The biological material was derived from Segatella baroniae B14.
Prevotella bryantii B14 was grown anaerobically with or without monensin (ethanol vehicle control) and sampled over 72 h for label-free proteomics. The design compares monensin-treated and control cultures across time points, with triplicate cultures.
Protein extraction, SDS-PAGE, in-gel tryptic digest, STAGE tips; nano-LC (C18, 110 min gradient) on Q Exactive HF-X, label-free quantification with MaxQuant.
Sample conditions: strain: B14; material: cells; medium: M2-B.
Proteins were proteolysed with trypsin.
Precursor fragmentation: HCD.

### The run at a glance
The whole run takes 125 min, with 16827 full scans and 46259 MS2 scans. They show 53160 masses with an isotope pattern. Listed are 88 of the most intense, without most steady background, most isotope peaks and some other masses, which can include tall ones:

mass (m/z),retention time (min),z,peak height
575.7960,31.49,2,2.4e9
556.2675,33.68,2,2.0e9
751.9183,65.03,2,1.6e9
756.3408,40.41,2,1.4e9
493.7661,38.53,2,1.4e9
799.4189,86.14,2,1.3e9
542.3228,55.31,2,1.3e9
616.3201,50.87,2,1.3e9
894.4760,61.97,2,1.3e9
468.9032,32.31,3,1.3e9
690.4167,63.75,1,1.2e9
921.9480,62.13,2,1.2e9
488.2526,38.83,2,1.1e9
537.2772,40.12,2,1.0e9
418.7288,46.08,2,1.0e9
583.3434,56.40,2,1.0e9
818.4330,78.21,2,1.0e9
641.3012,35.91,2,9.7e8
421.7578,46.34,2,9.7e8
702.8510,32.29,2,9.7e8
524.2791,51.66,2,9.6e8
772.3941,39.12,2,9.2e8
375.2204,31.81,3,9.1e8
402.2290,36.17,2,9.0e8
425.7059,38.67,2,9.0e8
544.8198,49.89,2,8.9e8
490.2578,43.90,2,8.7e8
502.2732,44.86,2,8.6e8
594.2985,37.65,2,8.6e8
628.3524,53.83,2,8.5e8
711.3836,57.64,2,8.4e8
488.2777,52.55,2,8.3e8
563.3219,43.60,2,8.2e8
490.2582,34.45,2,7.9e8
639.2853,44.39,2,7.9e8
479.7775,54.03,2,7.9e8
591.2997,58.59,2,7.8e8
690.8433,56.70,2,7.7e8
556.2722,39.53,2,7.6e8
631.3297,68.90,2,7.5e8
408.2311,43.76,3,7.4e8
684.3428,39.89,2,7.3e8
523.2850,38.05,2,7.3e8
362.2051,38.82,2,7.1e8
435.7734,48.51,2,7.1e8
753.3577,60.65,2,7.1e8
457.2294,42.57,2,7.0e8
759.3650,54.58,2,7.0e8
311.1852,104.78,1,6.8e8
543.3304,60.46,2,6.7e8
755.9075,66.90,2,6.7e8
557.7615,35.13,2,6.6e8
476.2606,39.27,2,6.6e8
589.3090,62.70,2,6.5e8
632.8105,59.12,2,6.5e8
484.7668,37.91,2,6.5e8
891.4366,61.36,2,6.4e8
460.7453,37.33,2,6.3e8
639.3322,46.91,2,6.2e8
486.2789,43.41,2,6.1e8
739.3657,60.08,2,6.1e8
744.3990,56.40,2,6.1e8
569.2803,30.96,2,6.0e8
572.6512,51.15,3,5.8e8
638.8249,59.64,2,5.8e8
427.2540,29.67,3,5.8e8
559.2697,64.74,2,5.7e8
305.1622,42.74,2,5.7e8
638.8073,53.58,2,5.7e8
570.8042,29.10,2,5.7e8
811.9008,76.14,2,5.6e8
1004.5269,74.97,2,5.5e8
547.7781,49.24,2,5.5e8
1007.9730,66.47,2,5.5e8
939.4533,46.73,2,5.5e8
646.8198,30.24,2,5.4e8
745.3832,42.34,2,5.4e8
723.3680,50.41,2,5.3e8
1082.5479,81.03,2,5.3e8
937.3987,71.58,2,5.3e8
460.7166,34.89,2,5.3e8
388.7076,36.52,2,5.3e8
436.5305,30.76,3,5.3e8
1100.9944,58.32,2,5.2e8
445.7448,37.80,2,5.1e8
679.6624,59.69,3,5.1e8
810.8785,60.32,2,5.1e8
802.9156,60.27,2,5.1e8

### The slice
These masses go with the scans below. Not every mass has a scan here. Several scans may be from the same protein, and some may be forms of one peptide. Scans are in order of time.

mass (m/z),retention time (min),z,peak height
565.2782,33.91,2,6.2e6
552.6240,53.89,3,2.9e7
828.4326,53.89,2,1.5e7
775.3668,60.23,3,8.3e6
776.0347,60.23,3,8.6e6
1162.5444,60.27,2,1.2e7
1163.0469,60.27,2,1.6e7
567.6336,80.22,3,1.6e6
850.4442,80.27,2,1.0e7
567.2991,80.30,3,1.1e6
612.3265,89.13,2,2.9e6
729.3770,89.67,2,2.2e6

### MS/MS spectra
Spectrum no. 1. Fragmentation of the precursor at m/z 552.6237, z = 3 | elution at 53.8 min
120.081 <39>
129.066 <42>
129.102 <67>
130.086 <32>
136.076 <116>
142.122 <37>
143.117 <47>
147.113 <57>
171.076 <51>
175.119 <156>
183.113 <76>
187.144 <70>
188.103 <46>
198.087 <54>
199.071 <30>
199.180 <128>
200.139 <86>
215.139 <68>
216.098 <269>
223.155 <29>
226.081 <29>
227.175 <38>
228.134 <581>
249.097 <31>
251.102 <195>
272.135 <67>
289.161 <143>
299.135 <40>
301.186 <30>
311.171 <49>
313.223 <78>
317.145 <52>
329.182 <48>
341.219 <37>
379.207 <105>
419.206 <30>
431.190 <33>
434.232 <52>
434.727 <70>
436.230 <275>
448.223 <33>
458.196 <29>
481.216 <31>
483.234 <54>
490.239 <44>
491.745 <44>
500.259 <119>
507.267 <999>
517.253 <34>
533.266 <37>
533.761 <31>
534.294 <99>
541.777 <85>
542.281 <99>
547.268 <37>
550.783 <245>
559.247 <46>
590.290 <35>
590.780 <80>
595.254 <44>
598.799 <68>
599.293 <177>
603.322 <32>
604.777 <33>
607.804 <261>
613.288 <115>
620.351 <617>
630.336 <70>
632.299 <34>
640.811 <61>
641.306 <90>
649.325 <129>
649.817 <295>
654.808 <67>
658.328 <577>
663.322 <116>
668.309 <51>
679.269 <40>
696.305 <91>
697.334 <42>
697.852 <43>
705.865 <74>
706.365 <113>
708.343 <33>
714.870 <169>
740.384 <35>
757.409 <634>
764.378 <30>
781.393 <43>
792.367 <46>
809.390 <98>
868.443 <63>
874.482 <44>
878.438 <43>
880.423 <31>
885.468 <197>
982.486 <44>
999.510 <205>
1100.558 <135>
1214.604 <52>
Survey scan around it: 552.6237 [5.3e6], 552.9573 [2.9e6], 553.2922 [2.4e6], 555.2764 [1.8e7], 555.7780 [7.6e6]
Shortlist:
- GGLLTNTNQHIAFNR, probability 99%
Fragment assignments:
120.08  imm(F)
175.12  y1
187.14  LT-CO internal
188.10  TN-CO internal
198.09  TN-H2O internal
199.18  LL-CO internal
200.14  a3
215.14  LT internal
216.10  TN internal
227.18  LL internal
228.13  b3
272.14  y2-NH3
289.16  y2
299.14  TNT-H2O internal
311.17  LTN-H2O internal
313.22  a4
317.15  TNT internal
329.18  LTN internal
341.22  b4
379.21  y6^2+
419.21  y3-NH3
431.19  TNTN internal
434.73  y7-NH3^2+
436.23  y3
458.20  NTNQ internal
481.22  TNQH internal
490.24  y4-NH3
491.75  y8-NH3^2+
500.26  y8^2+
507.27  y4
541.78  y9-H2O^2+
542.28  y9-H2O^2+ isotope
550.78  y9^2+
598.80  y10-H2O^2+
599.29  y10-NH3^2+
603.32  y5-NH3
607.80  y10^2+
620.35  y5
649.33  y11-H2O^2+
649.82  y11-NH3^2+
658.33  y11^2+
705.87  y12-H2O^2+
706.37  y12-H2O^2+ isotope
714.87  y12^2+
740.38  y6-NH3
757.41  y6
868.44  y7-NH3
885.47  y7
982.49  y8-NH3
999.51  y8
1100.56  y9
1214.60  y10

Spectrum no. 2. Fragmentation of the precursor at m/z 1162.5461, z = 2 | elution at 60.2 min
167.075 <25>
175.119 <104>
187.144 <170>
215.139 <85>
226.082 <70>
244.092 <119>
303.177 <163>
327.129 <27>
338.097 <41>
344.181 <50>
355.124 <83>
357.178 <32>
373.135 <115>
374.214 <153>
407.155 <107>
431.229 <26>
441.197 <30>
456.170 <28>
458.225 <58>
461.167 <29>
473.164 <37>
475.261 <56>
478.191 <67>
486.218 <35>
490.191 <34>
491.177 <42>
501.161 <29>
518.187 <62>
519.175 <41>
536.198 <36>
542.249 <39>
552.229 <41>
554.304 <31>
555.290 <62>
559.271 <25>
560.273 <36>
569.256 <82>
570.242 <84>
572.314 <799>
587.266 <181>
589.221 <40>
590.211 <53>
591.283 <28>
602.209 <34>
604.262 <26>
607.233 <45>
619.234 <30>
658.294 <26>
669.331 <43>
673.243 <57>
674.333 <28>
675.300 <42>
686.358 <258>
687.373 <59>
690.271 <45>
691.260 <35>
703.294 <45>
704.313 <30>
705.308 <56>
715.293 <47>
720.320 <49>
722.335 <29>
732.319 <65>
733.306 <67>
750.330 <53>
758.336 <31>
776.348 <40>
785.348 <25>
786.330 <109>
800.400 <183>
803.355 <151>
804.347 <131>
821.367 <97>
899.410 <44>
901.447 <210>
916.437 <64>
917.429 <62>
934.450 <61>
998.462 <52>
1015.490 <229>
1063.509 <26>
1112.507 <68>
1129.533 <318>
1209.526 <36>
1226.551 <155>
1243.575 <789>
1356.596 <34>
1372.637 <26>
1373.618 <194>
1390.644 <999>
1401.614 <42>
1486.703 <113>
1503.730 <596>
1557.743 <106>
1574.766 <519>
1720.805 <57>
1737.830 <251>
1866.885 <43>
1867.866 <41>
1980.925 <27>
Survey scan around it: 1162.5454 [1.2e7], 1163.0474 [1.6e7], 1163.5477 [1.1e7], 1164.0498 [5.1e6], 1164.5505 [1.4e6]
Shortlist:
- TIENEYALFNNNTNNPTAQR, probability 99%
Fragment assignments:
175.12  y1
187.14  a2
215.14  b2
226.08  EN-H2O internal
244.09  EN internal
303.18  y2
344.18  b3
355.12  ENE-H2O internal
357.18  IEN internal
373.14  ENE internal
374.21  y3
407.16  NEY internal
441.20  b4-NH3
458.23  b4
475.26  y4
478.19  NEYA internal
486.22  IENE internal
536.20  ENEY internal
554.30  y5-H2O
555.29  y5-NH3
559.27  a5
569.26  b5-H2O
570.24  b5-NH3
572.31  y5
587.27  b5
669.33  y6-NH3
686.36  y6
722.34  a6
732.32  b6-H2O
733.31  b6-NH3
750.33  b6
800.40  y7
803.36  b7-H2O
804.35  b7-NH3
821.37  b7
901.45  y8
916.44  b8-H2O
917.43  b8-NH3
934.45  b8
998.46  y9-NH3
1015.49  y9
1063.51  b9-H2O
1112.51  y10-NH3
1129.53  y10
1226.55  y11-NH3
1243.58  y11
1372.64  y12-H2O
1373.62  y12-NH3
1390.64  y12
1486.70  y13-NH3
1503.73  y13
1557.74  y14-NH3
1574.77  y14
1720.81  y15-NH3
1737.83  y15
1866.89  y16
1980.93  y17

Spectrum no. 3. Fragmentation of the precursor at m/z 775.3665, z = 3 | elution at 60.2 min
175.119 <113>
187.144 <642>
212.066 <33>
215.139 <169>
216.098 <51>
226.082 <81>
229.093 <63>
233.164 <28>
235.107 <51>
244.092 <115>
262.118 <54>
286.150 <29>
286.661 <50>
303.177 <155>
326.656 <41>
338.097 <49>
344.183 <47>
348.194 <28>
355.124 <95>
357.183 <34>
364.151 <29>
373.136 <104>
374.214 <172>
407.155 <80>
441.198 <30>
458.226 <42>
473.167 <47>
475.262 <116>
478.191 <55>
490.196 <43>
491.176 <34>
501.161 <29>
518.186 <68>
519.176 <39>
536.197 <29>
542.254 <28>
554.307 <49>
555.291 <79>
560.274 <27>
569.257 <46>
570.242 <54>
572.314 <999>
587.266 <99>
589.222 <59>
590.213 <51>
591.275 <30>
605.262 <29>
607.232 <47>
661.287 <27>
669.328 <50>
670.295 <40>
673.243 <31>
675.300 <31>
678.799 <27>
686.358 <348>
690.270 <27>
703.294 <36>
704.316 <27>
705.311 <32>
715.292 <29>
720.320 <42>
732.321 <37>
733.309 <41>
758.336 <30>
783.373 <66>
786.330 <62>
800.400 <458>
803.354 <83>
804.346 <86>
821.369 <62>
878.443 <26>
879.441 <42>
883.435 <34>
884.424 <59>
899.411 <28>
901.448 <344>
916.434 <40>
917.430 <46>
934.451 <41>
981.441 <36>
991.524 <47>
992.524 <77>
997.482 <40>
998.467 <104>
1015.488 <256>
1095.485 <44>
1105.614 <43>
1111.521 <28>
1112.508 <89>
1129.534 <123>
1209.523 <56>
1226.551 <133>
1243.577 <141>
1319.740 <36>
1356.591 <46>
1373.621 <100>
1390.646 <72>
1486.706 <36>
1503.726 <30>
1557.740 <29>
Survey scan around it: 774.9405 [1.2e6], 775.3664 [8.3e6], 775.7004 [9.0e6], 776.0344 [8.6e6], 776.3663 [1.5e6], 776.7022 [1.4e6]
The same neutral mass as scan 2, at another charge and at about the same time. Shared peaks include scan 2's y6, y7, y8, y9, y10, y11, y12 and y13.
Shortlist:
- TIENEYALFNNNTNNPTAQR, probability 99%
Fragment assignments:
175.12  y1
187.14  a2
215.14  b2
216.10  NT internal
226.08  EN-H2O internal
229.09  NN internal
235.11  YA internal
244.09  EN internal
262.12  FN internal
286.15  y2-NH3
286.66  y5^2+
303.18  y2
344.18  b3
348.19  YAL internal
355.12  ENE-H2O internal
364.15  EYA internal
373.14  ENE internal
374.21  y3
407.16  NEY internal
441.20  b4-NH3
458.23  b4
475.26  y4
478.19  NEYA internal
536.20  ENEY internal
554.31  y5-H2O
555.29  y5-NH3
569.26  b5-H2O
570.24  b5-NH3
572.31  y5
587.27  b5
669.33  y6-NH3
686.36  y6
732.32  b6-H2O
733.31  b6-NH3
783.37  y7-NH3
800.40  y7
803.35  b7-H2O
804.35  b7-NH3
821.37  b7
883.44  y8-H2O
884.42  y8-NH3
901.45  y8
916.43  b8-H2O
917.43  b8-NH3
934.45  b8
997.48  y9-H2O
998.47  y9-NH3
1015.49  y9
1111.52  y10-H2O
1112.51  y10-NH3
1129.53  y10
1226.55  y11-NH3
1243.58  y11
1373.62  y12-NH3
1390.65  y12
1486.71  y13-NH3
1503.73  y13
1557.74  y14-NH3

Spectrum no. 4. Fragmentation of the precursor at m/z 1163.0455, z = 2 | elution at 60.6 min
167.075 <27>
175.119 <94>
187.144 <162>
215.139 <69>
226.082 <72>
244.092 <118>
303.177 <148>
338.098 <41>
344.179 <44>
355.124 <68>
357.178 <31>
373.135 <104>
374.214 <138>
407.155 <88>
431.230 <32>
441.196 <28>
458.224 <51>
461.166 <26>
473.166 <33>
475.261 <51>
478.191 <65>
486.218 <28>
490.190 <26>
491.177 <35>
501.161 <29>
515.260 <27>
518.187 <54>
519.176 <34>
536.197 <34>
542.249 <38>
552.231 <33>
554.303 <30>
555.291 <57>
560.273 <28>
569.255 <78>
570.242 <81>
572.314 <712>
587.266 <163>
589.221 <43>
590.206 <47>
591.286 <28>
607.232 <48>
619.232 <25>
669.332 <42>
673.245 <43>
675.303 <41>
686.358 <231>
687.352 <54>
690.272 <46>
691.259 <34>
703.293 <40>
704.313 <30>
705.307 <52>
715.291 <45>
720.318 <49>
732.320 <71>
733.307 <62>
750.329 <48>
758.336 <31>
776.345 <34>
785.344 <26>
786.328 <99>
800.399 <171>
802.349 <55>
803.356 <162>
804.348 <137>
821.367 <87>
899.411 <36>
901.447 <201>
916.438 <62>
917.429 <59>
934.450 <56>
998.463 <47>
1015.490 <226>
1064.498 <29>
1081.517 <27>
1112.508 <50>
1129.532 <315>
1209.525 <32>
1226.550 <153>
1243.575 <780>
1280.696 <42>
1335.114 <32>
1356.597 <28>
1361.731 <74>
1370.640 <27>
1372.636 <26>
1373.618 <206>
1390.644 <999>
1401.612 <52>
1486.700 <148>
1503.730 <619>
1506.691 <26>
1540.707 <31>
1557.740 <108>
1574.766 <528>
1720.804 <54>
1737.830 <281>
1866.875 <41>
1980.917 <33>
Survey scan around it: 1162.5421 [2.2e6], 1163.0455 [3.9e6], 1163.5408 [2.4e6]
Shortlist:
- TIENEYALFNNNTNNPTAQR isolated at M+1, probability 99%
Fragment assignments:
175.12  y1
187.14  a2
215.14  b2
226.08  EN-H2O internal
244.09  EN internal
303.18  y2
344.18  b3
355.12  ENE-H2O internal
357.18  IEN internal
373.14  ENE internal
374.21  y3
407.16  NEY internal
441.20  b4-NH3
458.22  b4
475.26  y4
478.19  NEYA internal
486.22  IENE internal
536.20  ENEY internal
554.30  y5-H2O
555.29  y5-NH3
569.26  b5-H2O
570.24  b5-NH3
572.31  y5
587.27  b5
669.33  y6-NH3
686.36  y6
732.32  b6-H2O
733.31  b6-NH3
750.33  b6
800.40  y7
803.36  b7-H2O
821.37  b7
901.45  y8
916.44  b8-H2O
917.43  b8-NH3
934.45  b8
998.46  y9-NH3
1015.49  y9
1064.50  b9-NH3
1081.52  b9
1112.51  y10-NH3
1129.53  y10
1226.55  y11-NH3
1243.58  y11
1372.64  y12-H2O
1373.62  y12-NH3
1390.64  y12
1486.70  y13-NH3
1503.73  y13
1506.69  b13-H2O
1557.74  y14-NH3
1574.77  y14
1720.80  y15-NH3
1737.83  y15
1866.88  y16
1980.92  y17

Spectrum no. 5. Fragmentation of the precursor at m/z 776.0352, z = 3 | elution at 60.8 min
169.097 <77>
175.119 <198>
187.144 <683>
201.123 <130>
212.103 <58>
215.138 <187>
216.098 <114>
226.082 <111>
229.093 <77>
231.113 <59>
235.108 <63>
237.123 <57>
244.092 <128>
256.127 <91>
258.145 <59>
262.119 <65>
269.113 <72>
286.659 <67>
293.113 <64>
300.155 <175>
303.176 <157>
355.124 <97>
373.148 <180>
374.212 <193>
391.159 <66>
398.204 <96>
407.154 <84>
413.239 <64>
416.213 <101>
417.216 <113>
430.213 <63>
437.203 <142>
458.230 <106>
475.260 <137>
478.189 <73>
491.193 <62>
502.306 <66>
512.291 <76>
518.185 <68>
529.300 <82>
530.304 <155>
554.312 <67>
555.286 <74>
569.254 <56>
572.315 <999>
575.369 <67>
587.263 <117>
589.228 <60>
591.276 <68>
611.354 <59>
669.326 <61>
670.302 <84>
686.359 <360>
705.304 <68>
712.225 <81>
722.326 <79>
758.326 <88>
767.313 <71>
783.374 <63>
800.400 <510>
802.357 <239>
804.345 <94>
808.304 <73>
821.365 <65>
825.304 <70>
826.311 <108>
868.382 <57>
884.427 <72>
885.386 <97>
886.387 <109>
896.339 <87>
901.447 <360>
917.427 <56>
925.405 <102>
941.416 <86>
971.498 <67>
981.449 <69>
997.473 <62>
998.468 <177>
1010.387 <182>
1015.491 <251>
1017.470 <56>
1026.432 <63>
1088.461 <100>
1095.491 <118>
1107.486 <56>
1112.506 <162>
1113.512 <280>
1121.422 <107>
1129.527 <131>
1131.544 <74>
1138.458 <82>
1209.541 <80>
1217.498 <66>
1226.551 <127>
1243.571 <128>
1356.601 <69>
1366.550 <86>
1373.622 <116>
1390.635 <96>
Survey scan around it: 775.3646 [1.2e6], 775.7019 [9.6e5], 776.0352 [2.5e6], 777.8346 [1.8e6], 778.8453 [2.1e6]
Shortlist:
- TIENEYALFNNNTNNPTAQR isolated at M+2, probability 99%
Fragment assignments:
175.12  y1
187.14  a2
212.10  NP internal
215.14  b2
216.10  NT internal
226.08  EN-H2O internal
229.09  NN internal
235.11  YA internal
244.09  EN internal
262.12  FN internal
286.66  y5^2+
293.11  EY internal
303.18  y2
374.21  y3
398.20  PTAQ internal
407.15  NEY internal
458.23  b4
475.26  y4
478.19  NEYA internal
554.31  y5-H2O
555.29  y5-NH3
569.25  b5-H2O
572.32  y5
587.26  b5
669.33  y6-NH3
686.36  y6
783.37  y7-NH3
800.40  y7
804.35  b7-NH3
821.37  b7
884.43  y8-NH3
901.45  y8
917.43  b8-NH3
997.47  y9-H2O
998.47  y9-NH3
1015.49  y9
1112.51  y10-NH3
1113.51  y10-NH3 isotope
1129.53  y10
1226.55  y11-NH3
1243.57  y11
1373.62  y12-NH3
1390.64  y12

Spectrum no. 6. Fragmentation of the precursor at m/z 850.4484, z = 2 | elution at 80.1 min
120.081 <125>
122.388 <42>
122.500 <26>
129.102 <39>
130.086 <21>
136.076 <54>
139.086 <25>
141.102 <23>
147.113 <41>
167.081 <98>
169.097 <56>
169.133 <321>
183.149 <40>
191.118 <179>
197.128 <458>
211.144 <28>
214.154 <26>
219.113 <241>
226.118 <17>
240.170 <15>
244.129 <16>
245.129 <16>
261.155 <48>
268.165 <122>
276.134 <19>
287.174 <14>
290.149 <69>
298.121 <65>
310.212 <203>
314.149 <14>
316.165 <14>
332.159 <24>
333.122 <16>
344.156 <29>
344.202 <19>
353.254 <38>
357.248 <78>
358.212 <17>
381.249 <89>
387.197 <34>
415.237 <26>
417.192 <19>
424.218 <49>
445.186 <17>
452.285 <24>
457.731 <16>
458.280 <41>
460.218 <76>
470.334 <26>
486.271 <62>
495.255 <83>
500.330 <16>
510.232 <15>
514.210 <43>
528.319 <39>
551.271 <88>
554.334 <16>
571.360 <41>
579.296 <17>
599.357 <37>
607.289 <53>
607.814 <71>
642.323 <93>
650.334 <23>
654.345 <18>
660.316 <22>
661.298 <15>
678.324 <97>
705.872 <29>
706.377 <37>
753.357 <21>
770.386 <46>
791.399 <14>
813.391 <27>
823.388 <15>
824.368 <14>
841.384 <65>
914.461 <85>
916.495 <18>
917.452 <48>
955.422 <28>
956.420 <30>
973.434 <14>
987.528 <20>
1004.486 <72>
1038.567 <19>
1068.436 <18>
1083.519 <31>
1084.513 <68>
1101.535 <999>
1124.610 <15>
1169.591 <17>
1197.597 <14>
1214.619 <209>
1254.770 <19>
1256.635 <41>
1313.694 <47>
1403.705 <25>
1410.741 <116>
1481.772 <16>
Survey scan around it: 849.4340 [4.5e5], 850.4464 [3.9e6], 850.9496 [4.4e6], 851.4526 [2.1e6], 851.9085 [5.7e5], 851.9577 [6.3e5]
Shortlist:
- AFAPVLPSFQFAYNK, probability 99%
Fragment assignments:
120.08  imm(F)
129.10  y1-H2O
130.09  y1-NH3
136.08  imm(Y)
141.10  AP-CO internal
147.11  y1
169.10  AP internal
169.13  PV-CO internal
183.15  LP-CO internal
191.12  a2
197.13  PV internal
211.14  LP internal
219.11  b2
244.13  y2-NH3
261.16  y2
268.17  APV internal
276.13  FQ internal
290.15  b3
310.21  PVL internal
314.15  PSF-H2O internal
316.17  FAP internal
332.16  PSF internal
381.25  APVL internal
415.24  FAPV internal
424.22  y3
460.22  PSFQ internal
486.27  b5
495.26  y4
510.23  SFQF internal
551.27  y9^2+
571.36  a6
599.36  b6
607.29  PSFQF internal
607.81  y10^2+
642.32  y5
678.32  PSFQFA internal
705.87  y12^2+
706.38  y12^2+ isotope
753.36  y6-NH3
770.39  y6
917.45  y7
1004.49  y8
1083.52  y9-H2O
1084.51  y9-NH3
1101.54  y9
1197.60  y10-NH3
1214.62  y10
1313.69  y11
1410.74  y12
1481.77  y13

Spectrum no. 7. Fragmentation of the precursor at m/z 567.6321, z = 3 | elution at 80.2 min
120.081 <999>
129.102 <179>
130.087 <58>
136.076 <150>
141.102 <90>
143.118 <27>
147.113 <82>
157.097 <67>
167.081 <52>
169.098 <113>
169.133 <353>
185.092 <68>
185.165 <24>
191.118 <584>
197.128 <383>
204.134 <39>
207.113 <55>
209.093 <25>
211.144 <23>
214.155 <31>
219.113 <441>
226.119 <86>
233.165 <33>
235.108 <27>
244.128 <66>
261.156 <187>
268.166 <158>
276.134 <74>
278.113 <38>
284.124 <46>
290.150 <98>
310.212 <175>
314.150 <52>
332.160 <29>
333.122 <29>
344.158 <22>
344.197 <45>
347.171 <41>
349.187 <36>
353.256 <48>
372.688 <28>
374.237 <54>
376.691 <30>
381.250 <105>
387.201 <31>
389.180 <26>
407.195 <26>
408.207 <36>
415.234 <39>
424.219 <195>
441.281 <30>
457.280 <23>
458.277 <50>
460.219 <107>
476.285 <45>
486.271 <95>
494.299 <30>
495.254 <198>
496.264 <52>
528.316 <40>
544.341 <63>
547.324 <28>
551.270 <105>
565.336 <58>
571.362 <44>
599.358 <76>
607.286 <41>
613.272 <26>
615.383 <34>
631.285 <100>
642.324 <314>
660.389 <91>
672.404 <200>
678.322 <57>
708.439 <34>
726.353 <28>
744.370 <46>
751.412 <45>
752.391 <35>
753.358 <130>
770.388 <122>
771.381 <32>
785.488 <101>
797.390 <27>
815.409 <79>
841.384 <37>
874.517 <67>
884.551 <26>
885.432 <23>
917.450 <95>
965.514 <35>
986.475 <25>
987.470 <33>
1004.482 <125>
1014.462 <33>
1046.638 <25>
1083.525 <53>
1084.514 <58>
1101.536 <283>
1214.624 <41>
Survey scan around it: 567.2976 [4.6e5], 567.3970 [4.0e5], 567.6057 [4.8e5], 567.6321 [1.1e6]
Shortlist:
- AFAPVLPSFQFAYNK isolated at M+1, probability 99%
Fragment assignments:
120.08  imm(F)
129.10  y1-H2O
130.09  y1-NH3
136.08  imm(Y)
141.10  AP-CO internal
147.11  y1
157.10  PS-CO internal
167.08  PS-H2O internal
169.10  AP internal
169.13  PV-CO internal
185.09  PS internal
191.12  a2
197.13  PV internal
207.11  SF-CO internal
211.14  LP internal
219.11  b2
235.11  SF internal
244.13  y2-NH3
261.16  y2
268.17  APV internal
276.13  FQ internal
278.11  YN internal
290.15  b3
310.21  PVL internal
314.15  PSF-H2O internal
332.16  PSF internal
347.17  QFA internal
381.25  APVL internal
387.20  b4
407.20  y3-NH3
415.23  FAPV internal
424.22  y3
458.28  a5
460.22  PSFQ internal
486.27  b5
494.30  PVLPS internal
495.25  y4
551.27  y9^2+
571.36  a6
599.36  b6
607.29  PSFQF internal
642.32  y5
678.32  PSFQFA internal
753.36  y6-NH3
770.39  y6
917.45  y7
986.48  y8-H2O
987.47  y8-H2O isotope
1004.48  y8
1083.53  y9-H2O
1084.51  y9-NH3
1101.54  y9
1214.62  y10

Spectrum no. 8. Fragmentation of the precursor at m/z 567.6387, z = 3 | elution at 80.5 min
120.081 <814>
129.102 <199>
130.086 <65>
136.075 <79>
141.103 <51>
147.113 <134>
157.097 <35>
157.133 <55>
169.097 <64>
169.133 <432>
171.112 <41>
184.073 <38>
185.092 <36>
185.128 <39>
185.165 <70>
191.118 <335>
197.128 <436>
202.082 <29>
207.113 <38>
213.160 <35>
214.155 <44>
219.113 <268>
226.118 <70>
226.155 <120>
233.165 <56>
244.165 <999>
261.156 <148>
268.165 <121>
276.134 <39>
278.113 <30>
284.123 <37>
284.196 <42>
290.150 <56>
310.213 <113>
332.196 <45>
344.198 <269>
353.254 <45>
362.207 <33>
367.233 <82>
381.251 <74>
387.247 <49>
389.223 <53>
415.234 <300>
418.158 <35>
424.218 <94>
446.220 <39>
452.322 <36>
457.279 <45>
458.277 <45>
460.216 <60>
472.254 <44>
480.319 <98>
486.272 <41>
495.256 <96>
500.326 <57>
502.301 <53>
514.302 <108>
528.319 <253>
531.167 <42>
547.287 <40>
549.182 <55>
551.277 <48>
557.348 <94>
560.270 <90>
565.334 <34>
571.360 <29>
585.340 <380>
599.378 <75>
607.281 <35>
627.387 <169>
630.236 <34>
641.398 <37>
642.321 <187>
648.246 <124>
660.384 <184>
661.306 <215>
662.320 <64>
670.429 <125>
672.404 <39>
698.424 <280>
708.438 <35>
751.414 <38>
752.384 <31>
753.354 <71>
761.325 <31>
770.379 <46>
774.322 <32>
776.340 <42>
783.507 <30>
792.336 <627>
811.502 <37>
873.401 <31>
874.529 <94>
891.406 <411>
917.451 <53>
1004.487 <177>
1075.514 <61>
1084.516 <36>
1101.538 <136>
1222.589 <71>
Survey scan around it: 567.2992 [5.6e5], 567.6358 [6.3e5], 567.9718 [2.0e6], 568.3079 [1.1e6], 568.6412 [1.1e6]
Shortlist:
- AFAPVLPSFQFAYNK isolated at M+1, probability 90%
Fragment assignments:
120.08  imm(F)
129.10  y1-H2O
130.09  y1-NH3
136.08  imm(Y)
147.11  y1
191.12  a2
219.11  b2
261.16  y2
268.17  APV internal
290.15  b3
310.21  PVL internal
381.25  APVL internal
415.23  FAPV internal
424.22  y3
458.28  a5
460.22  PSFQ internal
486.27  b5
495.26  y4
551.28  y9^2+
642.32  y5
753.35  y6-NH3
770.38  y6
917.45  y7
1004.49  y8
1084.52  y9-NH3
1101.54  y9

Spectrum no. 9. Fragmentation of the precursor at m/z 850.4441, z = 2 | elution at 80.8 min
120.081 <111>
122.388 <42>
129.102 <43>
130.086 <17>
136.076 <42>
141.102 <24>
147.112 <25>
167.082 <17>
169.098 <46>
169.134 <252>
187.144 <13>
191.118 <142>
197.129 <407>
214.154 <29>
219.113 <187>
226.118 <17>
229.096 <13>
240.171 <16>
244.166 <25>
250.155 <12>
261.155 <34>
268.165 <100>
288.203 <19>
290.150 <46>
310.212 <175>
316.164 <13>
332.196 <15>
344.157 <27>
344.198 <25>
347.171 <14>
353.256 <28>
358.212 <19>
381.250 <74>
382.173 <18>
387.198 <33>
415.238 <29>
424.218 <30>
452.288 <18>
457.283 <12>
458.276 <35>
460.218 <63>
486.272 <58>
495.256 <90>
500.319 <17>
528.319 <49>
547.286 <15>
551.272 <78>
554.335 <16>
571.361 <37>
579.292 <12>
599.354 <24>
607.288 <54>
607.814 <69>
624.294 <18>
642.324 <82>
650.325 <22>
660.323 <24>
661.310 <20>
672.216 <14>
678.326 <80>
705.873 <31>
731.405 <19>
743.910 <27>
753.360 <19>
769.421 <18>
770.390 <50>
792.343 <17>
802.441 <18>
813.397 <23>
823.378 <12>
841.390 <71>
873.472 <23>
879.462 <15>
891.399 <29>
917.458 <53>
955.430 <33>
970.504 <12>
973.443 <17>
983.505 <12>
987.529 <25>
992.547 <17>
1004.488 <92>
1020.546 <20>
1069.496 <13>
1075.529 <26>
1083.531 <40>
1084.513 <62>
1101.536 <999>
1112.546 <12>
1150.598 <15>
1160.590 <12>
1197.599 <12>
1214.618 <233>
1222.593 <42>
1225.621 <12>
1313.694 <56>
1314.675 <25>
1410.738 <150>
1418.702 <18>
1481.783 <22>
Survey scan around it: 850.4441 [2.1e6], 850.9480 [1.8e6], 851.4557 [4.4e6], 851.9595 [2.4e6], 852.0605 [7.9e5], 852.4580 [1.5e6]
The same precursor as scan 6. Shared peaks include scan 6's y9, y9^2+, y10, y10^2+, y11, y12, y12^2+ and y13.
Shortlist:
- AFAPVLPSFQFAYNK, probability 99%
Fragment assignments:
120.08  imm(F)
129.10  y1-H2O
130.09  y1-NH3
136.08  imm(Y)
141.10  AP-CO internal
147.11  y1
169.10  AP internal
169.13  PV-CO internal
191.12  a2
197.13  PV internal
219.11  b2
261.16  y2
268.17  APV internal
290.15  b3
310.21  PVL internal
316.16  FAP internal
347.17  QFA internal
381.25  APVL internal
382.17  FAY internal
387.20  b4
424.22  y3
458.28  a5
460.22  PSFQ internal
486.27  b5
495.26  y4
551.27  y9^2+
571.36  a6
599.35  b6
607.29  PSFQF internal
607.81  y10^2+
642.32  y5
678.33  PSFQFA internal
705.87  y12^2+
753.36  y6-NH3
770.39  y6
917.46  y7
1004.49  y8
1083.53  y9-H2O
1084.51  y9-NH3
1101.54  y9
1197.60  y10-NH3
1214.62  y10
1313.69  y11
1410.74  y12
1481.78  y13

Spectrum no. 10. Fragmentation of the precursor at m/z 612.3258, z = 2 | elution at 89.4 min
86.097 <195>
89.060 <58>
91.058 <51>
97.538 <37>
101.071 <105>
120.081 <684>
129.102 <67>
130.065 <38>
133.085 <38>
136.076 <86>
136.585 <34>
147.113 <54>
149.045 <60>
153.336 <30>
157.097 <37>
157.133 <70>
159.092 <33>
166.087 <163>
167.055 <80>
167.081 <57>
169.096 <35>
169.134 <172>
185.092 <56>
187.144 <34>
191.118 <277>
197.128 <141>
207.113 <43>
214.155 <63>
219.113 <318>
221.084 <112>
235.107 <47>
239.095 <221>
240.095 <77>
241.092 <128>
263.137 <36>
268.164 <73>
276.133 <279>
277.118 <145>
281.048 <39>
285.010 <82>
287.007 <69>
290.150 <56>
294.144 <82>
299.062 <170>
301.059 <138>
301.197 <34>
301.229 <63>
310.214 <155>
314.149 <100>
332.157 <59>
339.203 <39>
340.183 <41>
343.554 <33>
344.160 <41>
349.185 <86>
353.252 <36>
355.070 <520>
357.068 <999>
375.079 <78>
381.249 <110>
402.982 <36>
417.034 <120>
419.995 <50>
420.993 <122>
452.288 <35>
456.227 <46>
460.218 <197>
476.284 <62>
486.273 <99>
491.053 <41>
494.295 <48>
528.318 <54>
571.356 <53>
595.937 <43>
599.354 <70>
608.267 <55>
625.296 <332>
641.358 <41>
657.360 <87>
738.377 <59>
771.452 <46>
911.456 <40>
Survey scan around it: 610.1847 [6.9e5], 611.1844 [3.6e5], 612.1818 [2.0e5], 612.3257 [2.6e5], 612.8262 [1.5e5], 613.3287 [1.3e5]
Relative to scan 9, this peptide measures about 476.24 Da lighter. Recurring here: scan 9's b2, b3, b5 and b6. Moved by the same mass: scan 9's y5 to 166.09 (y1 here), y9 to 625.30 (y5 here), y10 to 738.38 (y6 here).
Shortlist:
- AFAPVLPSFQF, probability 99%
Fragment assignments:
86.10  imm(L/I)
101.07  imm(Q)
120.08  imm(F)
166.09  y1
191.12  a2
219.11  b2
268.16  APV internal
276.13  y2-H2O
277.12  y2-NH3
290.15  b3
294.14  y2
310.21  PVL internal
381.25  APVL internal
460.22  PSFQ internal
486.27  b5
494.30  PVLPS internal
571.36  a6
599.35  b6
608.27  y5-NH3
625.30  y5
738.38  y6

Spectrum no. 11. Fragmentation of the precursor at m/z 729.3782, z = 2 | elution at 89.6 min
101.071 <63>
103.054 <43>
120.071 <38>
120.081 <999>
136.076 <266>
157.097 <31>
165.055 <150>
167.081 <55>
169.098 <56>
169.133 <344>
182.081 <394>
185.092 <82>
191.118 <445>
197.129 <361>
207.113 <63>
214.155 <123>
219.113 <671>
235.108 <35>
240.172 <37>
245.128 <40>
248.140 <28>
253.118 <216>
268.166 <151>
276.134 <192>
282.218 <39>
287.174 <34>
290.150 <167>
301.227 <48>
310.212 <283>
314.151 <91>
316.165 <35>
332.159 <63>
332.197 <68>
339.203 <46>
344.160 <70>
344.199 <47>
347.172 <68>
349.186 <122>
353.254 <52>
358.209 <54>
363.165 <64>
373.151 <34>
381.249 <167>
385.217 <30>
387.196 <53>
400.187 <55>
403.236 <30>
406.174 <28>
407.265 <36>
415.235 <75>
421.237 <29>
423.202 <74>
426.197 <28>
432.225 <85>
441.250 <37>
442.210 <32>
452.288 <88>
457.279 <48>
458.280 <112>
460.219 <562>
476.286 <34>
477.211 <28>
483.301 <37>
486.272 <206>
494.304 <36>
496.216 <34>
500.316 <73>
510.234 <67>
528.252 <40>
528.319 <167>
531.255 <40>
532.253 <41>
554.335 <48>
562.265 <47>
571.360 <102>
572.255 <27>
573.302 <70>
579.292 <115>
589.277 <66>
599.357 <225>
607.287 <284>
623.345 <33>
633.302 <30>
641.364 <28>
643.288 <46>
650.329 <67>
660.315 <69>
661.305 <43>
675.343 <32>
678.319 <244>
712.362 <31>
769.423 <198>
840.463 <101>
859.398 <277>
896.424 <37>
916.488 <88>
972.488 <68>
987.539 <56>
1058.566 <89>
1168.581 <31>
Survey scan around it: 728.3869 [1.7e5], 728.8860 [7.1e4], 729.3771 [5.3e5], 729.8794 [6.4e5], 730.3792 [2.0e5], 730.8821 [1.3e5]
Compared with scan 10, this peptide measures about 234.10 Da heavier. Shared peaks include scan 10's b2, b3, b5 and b6. Shifted by that mass: that scan's y1 to 400.19 (y3 here), y5 to 859.40 (y7 here), y6 to 972.49 (y8 here).
Shortlist:
- AFAPVLPSFQFAY, probability 99%
Fragment assignments:
101.07  imm(Q)
120.08  imm(F)
136.08  imm(Y)
182.08  y1
191.12  a2
219.11  b2
235.11  y2-H2O
253.12  y2
268.17  APV internal
290.15  b3
310.21  PVL internal
314.15  PSF-H2O internal
316.17  FAP internal
332.16  PSF internal
347.17  QFA internal
363.17  SFQ internal
381.25  APVL internal
400.19  y3
407.27  PVLP internal
415.24  FAPV internal
423.20  FQF internal
458.28  a5
460.22  PSFQ internal
486.27  b5
510.23  y4-H2O
571.36  a6
599.36  b6
607.29  PSFQF internal
641.36  PVLPSF internal
678.32  PSFQFA internal
859.40  y7
972.49  y8
1058.57  b10

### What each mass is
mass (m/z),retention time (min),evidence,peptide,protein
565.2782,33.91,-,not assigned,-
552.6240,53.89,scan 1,GGLLTNTNQHIAFNR,Outer membrane protein transport protein (Ompp1/fadl/todx) (D8DU37)
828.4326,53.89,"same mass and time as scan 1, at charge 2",GGLLTNTNQHIAFNR,Outer membrane protein transport protein (Ompp1/fadl/todx) (D8DU37)
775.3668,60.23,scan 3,TIENEYALFNNNTNNPTAQR,Outer membrane protein transport protein (Ompp1/fadl/todx) (D8DU37)
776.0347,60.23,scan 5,TIENEYALFNNNTNNPTAQR isolated at M+2,Outer membrane protein transport protein (Ompp1/fadl/todx) (D8DU37)
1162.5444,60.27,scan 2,TIENEYALFNNNTNNPTAQR,Outer membrane protein transport protein (Ompp1/fadl/todx) (D8DU37)
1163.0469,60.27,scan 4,TIENEYALFNNNTNNPTAQR isolated at M+1,Outer membrane protein transport protein (Ompp1/fadl/todx) (D8DU37)
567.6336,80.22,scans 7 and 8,AFAPVLPSFQFAYNK isolated at M+1,Outer membrane protein transport protein (Ompp1/fadl/todx) (D8DU37)
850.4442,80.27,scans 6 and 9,AFAPVLPSFQFAYNK,Outer membrane protein transport protein (Ompp1/fadl/todx) (D8DU37)
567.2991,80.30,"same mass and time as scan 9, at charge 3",AFAPVLPSFQFAYNK,Outer membrane protein transport protein (Ompp1/fadl/todx) (D8DU37)
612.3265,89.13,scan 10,AFAPVLPSFQF,Outer membrane protein transport protein (Ompp1/fadl/todx) (D8DU37)
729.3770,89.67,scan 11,AFAPVLPSFQFAY,Outer membrane protein transport protein (Ompp1/fadl/todx) (D8DU37)

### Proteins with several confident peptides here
- Scans 1, 2, 3, 4, 5, 6, 7, 8, 9, 10 and 11: 5 peptides of Outer membrane protein transport protein (Ompp1/fadl/todx) (PBR_2302, D8DU37, Segatella baroniae). These scans cover residues 22-36, 77-96 and 102-116 of its 519 residues.